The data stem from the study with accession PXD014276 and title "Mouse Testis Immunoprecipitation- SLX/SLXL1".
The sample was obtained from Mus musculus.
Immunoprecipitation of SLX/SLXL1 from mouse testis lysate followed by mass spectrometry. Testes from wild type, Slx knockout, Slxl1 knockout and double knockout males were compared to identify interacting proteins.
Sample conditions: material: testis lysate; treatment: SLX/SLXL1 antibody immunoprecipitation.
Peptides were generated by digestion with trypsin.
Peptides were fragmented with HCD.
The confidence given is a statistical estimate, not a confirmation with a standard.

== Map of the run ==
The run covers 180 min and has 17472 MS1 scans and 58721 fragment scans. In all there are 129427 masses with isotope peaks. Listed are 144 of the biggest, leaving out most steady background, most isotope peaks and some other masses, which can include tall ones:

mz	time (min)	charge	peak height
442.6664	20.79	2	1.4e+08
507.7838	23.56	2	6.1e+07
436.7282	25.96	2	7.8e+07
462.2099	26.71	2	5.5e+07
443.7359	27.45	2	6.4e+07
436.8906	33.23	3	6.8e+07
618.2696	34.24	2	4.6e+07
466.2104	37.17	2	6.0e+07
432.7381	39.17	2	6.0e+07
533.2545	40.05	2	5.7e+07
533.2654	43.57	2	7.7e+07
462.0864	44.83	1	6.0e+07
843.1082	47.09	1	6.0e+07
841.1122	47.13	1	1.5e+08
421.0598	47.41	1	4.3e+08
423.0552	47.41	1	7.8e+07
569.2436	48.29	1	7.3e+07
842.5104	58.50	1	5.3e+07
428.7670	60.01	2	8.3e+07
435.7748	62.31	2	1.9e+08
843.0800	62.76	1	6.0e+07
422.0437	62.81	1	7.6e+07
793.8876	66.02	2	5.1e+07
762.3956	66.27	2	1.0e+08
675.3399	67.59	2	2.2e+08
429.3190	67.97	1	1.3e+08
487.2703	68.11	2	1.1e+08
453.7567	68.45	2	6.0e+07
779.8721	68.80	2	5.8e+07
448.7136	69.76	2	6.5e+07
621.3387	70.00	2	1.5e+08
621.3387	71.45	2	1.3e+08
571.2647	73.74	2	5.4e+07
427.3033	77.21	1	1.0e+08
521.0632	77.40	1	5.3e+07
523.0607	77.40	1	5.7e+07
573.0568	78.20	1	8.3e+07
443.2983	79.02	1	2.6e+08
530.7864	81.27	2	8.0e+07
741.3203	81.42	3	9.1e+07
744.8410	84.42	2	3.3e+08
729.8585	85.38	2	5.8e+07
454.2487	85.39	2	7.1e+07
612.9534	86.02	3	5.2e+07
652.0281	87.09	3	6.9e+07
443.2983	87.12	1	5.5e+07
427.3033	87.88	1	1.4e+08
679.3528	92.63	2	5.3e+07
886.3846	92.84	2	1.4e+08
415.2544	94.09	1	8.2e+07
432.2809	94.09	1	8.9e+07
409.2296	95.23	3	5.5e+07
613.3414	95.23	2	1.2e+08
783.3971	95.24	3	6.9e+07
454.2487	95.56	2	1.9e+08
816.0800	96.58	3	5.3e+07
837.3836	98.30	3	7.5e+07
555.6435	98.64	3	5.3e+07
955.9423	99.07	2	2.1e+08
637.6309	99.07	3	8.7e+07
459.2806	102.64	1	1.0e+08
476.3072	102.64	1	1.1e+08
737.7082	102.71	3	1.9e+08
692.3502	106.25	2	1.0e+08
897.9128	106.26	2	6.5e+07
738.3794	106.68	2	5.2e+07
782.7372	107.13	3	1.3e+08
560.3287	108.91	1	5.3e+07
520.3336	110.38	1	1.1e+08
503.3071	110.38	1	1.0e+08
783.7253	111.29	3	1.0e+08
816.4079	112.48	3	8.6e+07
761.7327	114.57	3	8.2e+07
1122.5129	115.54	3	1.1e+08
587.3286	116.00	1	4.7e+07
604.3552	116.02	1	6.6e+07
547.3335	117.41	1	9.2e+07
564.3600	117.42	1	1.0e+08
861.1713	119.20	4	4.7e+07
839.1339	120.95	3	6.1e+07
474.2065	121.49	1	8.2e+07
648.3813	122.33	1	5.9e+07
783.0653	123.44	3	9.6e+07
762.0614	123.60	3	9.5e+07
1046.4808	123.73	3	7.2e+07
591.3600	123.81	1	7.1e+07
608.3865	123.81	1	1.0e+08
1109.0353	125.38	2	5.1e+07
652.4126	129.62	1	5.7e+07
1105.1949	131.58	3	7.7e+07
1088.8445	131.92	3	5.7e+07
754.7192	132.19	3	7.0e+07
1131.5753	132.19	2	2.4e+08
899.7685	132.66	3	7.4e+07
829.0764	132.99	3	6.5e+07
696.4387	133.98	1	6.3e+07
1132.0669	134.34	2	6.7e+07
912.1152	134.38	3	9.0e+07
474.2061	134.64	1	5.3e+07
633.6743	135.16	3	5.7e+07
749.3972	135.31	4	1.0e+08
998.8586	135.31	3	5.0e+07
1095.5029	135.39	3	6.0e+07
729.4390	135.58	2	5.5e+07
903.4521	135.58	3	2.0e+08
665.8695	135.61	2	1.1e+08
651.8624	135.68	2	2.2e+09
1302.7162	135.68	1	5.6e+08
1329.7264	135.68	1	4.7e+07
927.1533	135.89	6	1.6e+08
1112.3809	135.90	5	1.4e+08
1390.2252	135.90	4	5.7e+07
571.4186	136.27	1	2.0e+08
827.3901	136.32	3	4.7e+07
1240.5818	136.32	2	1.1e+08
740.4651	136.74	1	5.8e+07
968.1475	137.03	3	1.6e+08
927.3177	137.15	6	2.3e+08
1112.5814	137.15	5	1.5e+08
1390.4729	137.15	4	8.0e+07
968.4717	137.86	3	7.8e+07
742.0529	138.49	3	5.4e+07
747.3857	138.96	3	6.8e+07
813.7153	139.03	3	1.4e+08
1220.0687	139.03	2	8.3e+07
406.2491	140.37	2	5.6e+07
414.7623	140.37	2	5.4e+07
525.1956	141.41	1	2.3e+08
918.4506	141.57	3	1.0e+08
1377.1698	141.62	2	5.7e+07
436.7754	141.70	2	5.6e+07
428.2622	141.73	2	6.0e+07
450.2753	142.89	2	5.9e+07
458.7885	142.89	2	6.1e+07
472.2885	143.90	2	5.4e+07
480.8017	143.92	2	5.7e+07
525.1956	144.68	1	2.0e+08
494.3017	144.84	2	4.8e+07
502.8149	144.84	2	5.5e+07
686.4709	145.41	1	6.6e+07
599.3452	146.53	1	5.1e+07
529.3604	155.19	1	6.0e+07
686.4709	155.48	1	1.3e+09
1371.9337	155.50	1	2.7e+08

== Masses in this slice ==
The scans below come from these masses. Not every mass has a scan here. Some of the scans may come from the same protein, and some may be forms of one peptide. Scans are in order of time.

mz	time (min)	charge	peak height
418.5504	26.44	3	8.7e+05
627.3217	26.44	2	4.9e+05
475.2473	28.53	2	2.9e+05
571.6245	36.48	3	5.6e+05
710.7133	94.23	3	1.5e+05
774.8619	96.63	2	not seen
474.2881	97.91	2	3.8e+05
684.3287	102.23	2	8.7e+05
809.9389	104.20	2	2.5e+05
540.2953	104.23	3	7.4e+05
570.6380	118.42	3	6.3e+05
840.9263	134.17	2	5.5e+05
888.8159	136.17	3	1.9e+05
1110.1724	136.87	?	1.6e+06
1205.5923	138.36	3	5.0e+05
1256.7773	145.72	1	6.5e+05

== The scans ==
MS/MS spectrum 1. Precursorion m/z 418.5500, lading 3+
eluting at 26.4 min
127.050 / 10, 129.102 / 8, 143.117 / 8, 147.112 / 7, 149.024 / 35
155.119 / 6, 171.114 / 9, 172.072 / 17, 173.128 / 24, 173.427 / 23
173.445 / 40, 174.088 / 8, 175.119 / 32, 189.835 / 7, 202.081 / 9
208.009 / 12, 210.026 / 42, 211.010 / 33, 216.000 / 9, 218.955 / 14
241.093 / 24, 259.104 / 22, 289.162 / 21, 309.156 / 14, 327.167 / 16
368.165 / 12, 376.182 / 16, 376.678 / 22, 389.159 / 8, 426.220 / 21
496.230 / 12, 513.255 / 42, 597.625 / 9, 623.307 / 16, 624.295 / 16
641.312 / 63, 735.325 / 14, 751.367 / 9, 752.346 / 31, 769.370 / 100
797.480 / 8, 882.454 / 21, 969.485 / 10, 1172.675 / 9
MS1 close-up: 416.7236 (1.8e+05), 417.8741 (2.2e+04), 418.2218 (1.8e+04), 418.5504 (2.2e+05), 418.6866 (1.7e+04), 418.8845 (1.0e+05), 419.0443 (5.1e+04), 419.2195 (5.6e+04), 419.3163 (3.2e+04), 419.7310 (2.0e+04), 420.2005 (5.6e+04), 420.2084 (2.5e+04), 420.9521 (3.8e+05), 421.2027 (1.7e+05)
Assigned peaks: 769.370: y6 | 641.312: y5 | 513.255: y4 | 175.119: y1 | 752.346: y6-NH3 | 241.093: internal-GNS-H2O | 376.678: y6-NH3++ | 259.104: internal-GNS | 882.454: y7 | 426.220: y3 | 289.162: y2 | 172.072: internal-GN | 376.182: y6-H2O++ | 623.307: y5-H2O | 496.230: y4-NH3 | 969.485: y8 | 202.081: internal-NS | 751.367: y6-H2O | 171.114: b2 | 143.117: a2 | 174.088: internal-NS-CO
Peptide: LGNSIQQSHNR - 0.99
From: Tripartite motif-containing 80 (Trim80, Q3V061)

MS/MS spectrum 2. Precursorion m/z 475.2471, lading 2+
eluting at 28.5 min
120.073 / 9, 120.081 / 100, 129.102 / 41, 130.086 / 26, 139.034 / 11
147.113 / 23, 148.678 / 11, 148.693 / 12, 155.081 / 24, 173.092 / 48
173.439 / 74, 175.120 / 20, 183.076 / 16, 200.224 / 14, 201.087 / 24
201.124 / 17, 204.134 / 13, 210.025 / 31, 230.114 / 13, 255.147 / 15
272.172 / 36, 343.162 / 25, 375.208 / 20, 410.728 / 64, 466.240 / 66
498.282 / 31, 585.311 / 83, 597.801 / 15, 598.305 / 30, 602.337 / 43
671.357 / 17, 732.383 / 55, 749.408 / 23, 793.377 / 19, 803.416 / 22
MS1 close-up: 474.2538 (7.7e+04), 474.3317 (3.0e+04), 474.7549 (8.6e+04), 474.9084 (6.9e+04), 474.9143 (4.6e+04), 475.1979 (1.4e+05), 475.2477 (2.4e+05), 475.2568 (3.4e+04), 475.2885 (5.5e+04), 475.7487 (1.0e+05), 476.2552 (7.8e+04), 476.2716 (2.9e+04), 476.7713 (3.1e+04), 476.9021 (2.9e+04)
Assigned peaks: 120.081: immonium F | 585.311: y5-NH3 | 466.240: precursor-H2O++ | 410.728: y7++ | 732.383: y6-NH3 | 173.092: a2 | 602.337: y5 | 272.172: y2 | 498.282: y4-NH3 | 201.087: b2 | 749.408: y6 | 803.416: y7-NH3 | 175.120: y1 | 375.208: y6++ | 183.076: b2-H2O | 255.147: y2-NH3
Peptide: EAFSSRPR - 0.98
From: Tripartite motif-containing 80 (Trim80, Q3V061)

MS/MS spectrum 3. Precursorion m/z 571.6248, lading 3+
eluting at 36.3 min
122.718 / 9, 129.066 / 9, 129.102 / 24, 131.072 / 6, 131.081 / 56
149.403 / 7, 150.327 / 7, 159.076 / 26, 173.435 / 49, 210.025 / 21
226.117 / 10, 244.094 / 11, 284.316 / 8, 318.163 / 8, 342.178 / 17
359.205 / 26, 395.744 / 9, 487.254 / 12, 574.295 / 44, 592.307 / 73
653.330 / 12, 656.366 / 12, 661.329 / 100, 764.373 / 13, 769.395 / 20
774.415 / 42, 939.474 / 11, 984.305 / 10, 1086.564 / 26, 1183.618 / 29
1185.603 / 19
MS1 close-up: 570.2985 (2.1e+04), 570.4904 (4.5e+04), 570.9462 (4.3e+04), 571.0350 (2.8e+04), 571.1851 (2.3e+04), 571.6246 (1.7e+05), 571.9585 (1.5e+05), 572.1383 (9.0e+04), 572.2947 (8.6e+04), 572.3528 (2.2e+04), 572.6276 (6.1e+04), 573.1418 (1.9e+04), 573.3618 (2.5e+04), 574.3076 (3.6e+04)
Assigned peaks: 661.329: y6 | 592.307: y11++ | 131.081: a2 | 574.295: y5 | 774.415: y7 | 1183.618: y11 | 1086.564: y10 | 359.205: y3 | 159.076: b2 | 769.395: y14-NH3++ | 342.178: y3-NH3 | 656.366: y12++ | 487.254: y4 | 244.094: internal-QD | 226.117: internal-QP
Peptide: SAQDKPPSQLSSQPSR - 0.99
From: Tripartite motif-containing 80 (Trim80, Q3V061)

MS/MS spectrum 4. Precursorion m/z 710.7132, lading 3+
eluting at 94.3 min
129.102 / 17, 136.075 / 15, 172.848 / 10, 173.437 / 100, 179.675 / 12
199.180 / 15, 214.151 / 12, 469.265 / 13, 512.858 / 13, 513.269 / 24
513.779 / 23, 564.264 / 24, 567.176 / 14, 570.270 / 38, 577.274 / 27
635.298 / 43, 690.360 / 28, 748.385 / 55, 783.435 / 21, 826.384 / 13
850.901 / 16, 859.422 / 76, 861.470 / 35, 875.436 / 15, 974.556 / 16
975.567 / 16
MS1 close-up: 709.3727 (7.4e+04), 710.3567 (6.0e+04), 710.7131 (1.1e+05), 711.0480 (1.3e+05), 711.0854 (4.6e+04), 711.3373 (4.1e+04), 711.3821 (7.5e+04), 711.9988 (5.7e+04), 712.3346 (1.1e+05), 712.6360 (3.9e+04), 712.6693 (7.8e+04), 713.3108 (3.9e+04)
Assigned peaks: 748.385: y7 | 635.298: y6 | 861.470: y8 | 564.264: y5 | 513.269: b9++ | 783.435: b7 | 129.102: y1-H2O | 975.567: y9 M+1 | 974.556: y9
Peptide: KIQANVENQMLIIASDSQK - 0.90
From: Tripartite motif-containing 80 (Trim80, Q3V061)

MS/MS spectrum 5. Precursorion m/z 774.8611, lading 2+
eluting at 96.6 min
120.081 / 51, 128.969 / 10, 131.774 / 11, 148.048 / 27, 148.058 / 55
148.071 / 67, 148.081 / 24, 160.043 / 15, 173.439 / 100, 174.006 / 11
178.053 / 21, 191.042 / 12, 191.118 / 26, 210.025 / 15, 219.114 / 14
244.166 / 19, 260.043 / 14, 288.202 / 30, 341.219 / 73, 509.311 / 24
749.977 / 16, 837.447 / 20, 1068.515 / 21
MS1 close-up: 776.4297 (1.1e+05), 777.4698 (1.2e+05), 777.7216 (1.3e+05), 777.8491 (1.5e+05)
Assigned peaks: 341.219: y3 | 120.081: immonium F | 191.118: a2 | 509.311: y5 | 1068.515: y10 | 837.447: y8 | 244.166: y2 | 219.114: b2
Peptide: FAFDAC[Carbamidomethyl]NDVPAPPK - 0.90
From: Scaffold attachment factor B1 (Safb, D3YXK2) (or a close relative)

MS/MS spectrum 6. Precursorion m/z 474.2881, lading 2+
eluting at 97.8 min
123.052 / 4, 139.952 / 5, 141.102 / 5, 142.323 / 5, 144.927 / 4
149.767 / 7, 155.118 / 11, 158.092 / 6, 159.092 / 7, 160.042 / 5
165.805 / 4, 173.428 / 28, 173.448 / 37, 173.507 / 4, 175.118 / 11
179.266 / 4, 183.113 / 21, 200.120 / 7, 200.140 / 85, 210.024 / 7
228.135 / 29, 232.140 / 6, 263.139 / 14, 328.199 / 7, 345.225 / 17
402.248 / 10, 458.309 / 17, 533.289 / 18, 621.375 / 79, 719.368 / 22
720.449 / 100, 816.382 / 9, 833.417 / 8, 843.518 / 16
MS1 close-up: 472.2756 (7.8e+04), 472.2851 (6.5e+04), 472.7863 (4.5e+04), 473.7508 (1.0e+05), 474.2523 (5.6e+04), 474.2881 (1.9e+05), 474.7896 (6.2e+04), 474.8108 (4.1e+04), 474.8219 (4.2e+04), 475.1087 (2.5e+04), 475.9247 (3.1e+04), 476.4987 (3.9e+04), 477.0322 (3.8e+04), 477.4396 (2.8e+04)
Assigned peaks: 720.449: y6 | 200.140: a2 | 621.375: y5 | 228.135: b2 | 458.309: y4 | 345.225: y3 | 263.139: internal-VY | 175.118: y1 | 328.199: y3-NH3 | 158.092: y1-NH3 | 232.140: y2
Peptide: NIVYLLGR - 0.99
From: Tripartite motif-containing 80 (Trim80, Q3V061)

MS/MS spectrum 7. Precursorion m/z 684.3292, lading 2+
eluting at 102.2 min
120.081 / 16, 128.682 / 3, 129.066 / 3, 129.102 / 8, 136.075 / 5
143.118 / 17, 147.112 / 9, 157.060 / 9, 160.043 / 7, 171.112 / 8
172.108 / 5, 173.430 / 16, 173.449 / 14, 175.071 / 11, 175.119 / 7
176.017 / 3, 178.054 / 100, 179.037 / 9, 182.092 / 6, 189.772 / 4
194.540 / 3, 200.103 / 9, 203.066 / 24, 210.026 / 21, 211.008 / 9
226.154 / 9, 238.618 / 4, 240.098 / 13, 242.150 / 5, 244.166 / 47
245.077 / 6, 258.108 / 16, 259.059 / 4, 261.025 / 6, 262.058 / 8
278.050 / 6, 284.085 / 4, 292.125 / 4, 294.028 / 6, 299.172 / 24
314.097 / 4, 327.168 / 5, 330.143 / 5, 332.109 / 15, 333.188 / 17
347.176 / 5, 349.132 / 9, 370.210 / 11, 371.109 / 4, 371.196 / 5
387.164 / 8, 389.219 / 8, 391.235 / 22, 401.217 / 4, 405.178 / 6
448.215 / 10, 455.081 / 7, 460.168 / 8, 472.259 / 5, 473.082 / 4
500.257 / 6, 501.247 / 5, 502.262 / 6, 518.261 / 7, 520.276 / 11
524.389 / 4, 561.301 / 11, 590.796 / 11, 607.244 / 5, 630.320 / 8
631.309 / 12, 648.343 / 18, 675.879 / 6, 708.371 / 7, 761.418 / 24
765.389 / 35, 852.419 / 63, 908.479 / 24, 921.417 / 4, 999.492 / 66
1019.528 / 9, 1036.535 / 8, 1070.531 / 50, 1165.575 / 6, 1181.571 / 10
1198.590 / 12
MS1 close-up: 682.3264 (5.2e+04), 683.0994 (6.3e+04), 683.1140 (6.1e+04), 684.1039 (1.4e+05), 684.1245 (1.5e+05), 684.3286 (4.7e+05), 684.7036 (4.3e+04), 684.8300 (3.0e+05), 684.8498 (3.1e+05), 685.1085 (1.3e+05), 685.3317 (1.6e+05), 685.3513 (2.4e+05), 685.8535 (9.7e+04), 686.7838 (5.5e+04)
Assigned peaks: 244.166: y2 | 908.479: y7 | 761.418: y6 | 203.066: b2 | 391.235: y3 | 648.343: y5 | 120.081: immonium F | 332.109: b3 | 631.309: y5-NH3 | 520.276: y4 | 175.071: a2 | 1019.528: y8-NH3 | 226.154: y2-H2O | 147.112: y1 | 387.164: internal-EQF-H2O | 630.320: y5-H2O | 1036.535: y8 | 129.102: y1-H2O | 389.219: internal-QFL | 460.168: b4 | 518.261: internal-EQFL | 502.262: y4-H2O | 405.178: internal-EQF | 1165.575: y9 | 607.244: b5 | 314.097: b3-H2O
Peptide: SDEQFLQEFPK - 0.99
From: Tripartite motif-containing 80 (Trim80, Q3V061)
Probably co-isolated: AVQAFSGFIDSAR, 2+, precursor 684.85. Ions: 171.112: b2 | 175.119: y1 | 299.172: b3 | 333.188: y3 | 370.210: b4 | 448.215: y4 | 561.301: y5 | 708.371: y6 | 765.389: y7 | 852.419: y8 | 999.492: y9 | 1070.531: y10 | 1198.590: y11

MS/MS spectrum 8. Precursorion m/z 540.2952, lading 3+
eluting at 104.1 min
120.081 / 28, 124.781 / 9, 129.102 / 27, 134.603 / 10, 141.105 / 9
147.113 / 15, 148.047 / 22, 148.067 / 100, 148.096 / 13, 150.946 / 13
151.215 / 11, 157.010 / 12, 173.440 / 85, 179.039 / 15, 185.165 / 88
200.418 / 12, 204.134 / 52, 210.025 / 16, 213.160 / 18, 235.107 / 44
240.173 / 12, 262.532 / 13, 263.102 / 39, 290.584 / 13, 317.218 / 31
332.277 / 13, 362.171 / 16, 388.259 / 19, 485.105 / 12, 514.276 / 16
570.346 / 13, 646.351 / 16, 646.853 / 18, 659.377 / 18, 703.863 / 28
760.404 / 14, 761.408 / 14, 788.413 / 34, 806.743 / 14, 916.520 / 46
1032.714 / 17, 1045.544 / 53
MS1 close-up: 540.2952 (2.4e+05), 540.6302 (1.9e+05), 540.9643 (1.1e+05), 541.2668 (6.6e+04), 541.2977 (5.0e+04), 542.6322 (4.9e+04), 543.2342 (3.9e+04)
Assigned peaks: 185.165: a2 | 1045.544: y10 | 204.134: y2 | 916.520: y9 | 235.107: internal-DF-CO | 263.102: internal-DF | 788.413: y8 | 317.218: y3 | 120.081: immonium F | 703.863: y13++ | 129.102: y1-H2O | 388.259: y4 | 213.160: b2 | 646.853: y12++ M+1 | 659.377: y7 | 362.171: internal-DFV | 646.351: y12++ | 514.276: y10-H2O++ | 147.113: y1 | 760.404: y14++
Peptide: VLDFVEKEEAAALGK - 0.99
From: Tripartite motif-containing 80 (Trim80, Q3V061)

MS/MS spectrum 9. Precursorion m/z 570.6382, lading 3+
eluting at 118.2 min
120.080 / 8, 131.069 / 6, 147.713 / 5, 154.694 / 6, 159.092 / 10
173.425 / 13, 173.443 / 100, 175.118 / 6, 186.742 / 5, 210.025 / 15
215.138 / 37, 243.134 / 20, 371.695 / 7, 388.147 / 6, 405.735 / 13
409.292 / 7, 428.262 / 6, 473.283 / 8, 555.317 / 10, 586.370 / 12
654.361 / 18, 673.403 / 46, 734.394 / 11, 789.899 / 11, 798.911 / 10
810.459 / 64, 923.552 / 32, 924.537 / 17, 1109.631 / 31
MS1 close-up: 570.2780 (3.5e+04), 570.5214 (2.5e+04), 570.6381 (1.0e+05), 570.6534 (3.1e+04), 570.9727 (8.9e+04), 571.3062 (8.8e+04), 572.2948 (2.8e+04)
Assigned peaks: 810.459: y7 | 673.403: y6 | 215.138: a2 | 923.552: y8 | 1109.631: y9 | 243.134: b2 | 405.735: y7++ | 586.370: y5 | 734.394: y13++ | 789.899: y14-H2O++ | 159.092: immonium W | 798.911: y14++ | 555.317: y9++ | 473.283: y4 | 175.118: y1
Peptide: LEGDSVWLHSLLANR - 0.99
From: Tripartite motif-containing 80 (Trim80, Q3V061)

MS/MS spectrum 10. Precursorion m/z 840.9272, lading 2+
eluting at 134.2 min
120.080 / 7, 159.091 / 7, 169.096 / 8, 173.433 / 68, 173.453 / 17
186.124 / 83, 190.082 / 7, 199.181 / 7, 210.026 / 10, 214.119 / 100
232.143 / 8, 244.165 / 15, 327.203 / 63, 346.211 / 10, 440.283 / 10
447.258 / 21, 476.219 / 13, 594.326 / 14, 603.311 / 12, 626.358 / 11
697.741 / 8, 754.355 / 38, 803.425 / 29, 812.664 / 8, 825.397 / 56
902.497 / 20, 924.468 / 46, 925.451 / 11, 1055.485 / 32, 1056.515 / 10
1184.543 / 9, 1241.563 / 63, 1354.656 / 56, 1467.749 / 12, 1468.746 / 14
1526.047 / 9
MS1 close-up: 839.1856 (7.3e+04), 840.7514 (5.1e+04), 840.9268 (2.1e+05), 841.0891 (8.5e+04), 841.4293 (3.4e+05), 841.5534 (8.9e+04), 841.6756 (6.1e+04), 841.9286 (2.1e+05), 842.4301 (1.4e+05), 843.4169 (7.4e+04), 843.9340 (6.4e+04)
Assigned peaks: 214.119: b2 | 186.124: a2 | 1241.563: y11 | 327.203: b3 | 825.397: y7 | 1354.656: y12 | 924.468: y8 | 754.355: y6 | 1055.485: y9 | 447.258: y4 | 1468.746: y13 M+1 | 594.326: y5 | 1467.749: y13 | 626.358: b6 | 440.283: b4 | 346.211: y3 | 1184.543: y10 | 120.080: immonium F
Peptide: NVILGEMVAC[Carbamidomethyl]FTQAK - 0.99
From: Tripartite motif-containing 80 (Trim80, Q3V061)

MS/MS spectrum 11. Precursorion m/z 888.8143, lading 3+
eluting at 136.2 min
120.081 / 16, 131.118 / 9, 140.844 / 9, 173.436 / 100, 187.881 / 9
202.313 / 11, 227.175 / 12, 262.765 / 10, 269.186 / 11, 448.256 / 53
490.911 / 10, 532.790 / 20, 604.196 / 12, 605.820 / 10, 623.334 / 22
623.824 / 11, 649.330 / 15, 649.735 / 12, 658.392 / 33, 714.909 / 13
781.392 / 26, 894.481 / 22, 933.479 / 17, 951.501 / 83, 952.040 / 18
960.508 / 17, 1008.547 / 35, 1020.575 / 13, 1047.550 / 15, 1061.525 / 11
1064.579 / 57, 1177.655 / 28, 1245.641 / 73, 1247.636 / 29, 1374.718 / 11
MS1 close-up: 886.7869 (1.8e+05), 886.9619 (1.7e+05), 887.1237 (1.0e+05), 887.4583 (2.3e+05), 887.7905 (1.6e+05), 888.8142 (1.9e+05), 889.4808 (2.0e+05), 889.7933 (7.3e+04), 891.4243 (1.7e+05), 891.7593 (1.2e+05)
Assigned peaks: 951.501: b9 | 1245.641: y12 | 1064.579: b10 | 448.256: y4 | 658.392: y6 | 1177.655: b11 | 781.392: b7 | 623.334: y12++ | 894.481: b8 | 532.790: b10++ | 933.479: b9-H2O | 960.508: y9 | 120.081: immonium F | 1047.550: b10-NH3 | 649.330: b6-H2O | 227.175: internal-IL
Peptide: ETHSVLNLGILLEPSTTNSPLPGFK - 0.90
From: Tripartite motif-containing 80 (Trim80, Q3V061)

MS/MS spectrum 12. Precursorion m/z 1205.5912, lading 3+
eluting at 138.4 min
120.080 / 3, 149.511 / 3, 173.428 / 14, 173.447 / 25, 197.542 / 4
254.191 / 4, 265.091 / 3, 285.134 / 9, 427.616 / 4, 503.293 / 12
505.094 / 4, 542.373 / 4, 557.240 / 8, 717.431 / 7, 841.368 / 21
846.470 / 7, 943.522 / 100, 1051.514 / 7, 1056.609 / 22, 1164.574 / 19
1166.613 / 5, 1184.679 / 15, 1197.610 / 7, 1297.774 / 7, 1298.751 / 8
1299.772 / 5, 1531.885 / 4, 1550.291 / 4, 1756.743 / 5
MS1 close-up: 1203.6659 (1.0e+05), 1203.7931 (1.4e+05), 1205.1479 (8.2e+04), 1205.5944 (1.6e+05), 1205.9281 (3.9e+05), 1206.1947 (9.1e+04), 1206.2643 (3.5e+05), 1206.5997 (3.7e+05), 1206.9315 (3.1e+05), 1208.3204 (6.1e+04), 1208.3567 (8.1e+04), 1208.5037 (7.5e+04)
Assigned peaks: 943.522: y8 | 1056.609: y9 | 841.368: b7 | 1164.574: b10 | 1184.679: y10 | 503.293: y4 | 285.134: b2 | 557.240: internal-PAC[Carbamidomethyl]VE | 1051.514: b9 | 846.470: y7 | 717.431: y6 | 120.080: immonium F
Peptide: HFPAC[Carbamidomethyl]VEPLLGTNC[Carbamidomethyl]EETQSFLQLPETLSQLR - 0.90
From: Tripartite motif-containing 80 (Trim80, Q3V061)

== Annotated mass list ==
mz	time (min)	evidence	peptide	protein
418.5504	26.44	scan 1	LGNSIQQSHNR	Trim80
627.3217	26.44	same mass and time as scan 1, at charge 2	LGNSIQQSHNR	Trim80
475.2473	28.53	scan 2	EAFSSRPR	Trim80
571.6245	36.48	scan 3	SAQDKPPSQLSSQPSR	Trim80
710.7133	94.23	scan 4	KIQANVENQMLIIASDSQK	Trim80
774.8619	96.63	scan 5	FAFDAC[Carbamidomethyl]NDVPAPPK	Safb (or a close relative)
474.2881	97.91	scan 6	NIVYLLGR	Trim80
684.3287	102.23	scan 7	SDEQFLQEFPK	Trim80
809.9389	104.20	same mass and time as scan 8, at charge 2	VLDFVEKEEAAALGK	Trim80
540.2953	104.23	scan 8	VLDFVEKEEAAALGK	Trim80
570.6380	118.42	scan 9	LEGDSVWLHSLLANR	Trim80
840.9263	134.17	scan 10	NVILGEMVAC[Carbamidomethyl]FTQAK	Trim80
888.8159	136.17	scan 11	ETHSVLNLGILLEPSTTNSPLPGFK	Trim80
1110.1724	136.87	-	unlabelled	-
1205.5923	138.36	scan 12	HFPAC[Carbamidomethyl]VEPLLGTNC[Carbamidomethyl]EETQSFLQLPETLSQLR	Trim80
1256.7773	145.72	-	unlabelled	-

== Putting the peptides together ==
- Scans 1, 2, 3, 4, 6, 7, 8, 9, 10, 11 and 12: 11 peptides of Tripartite motif-containing 80 (Trim80, Q3V061). These scans cover residues 34-49, 116-123, 127-141, 259-277, 314-339, 343-368, 371-401, 460-484 and 530-537 of its 624 residues.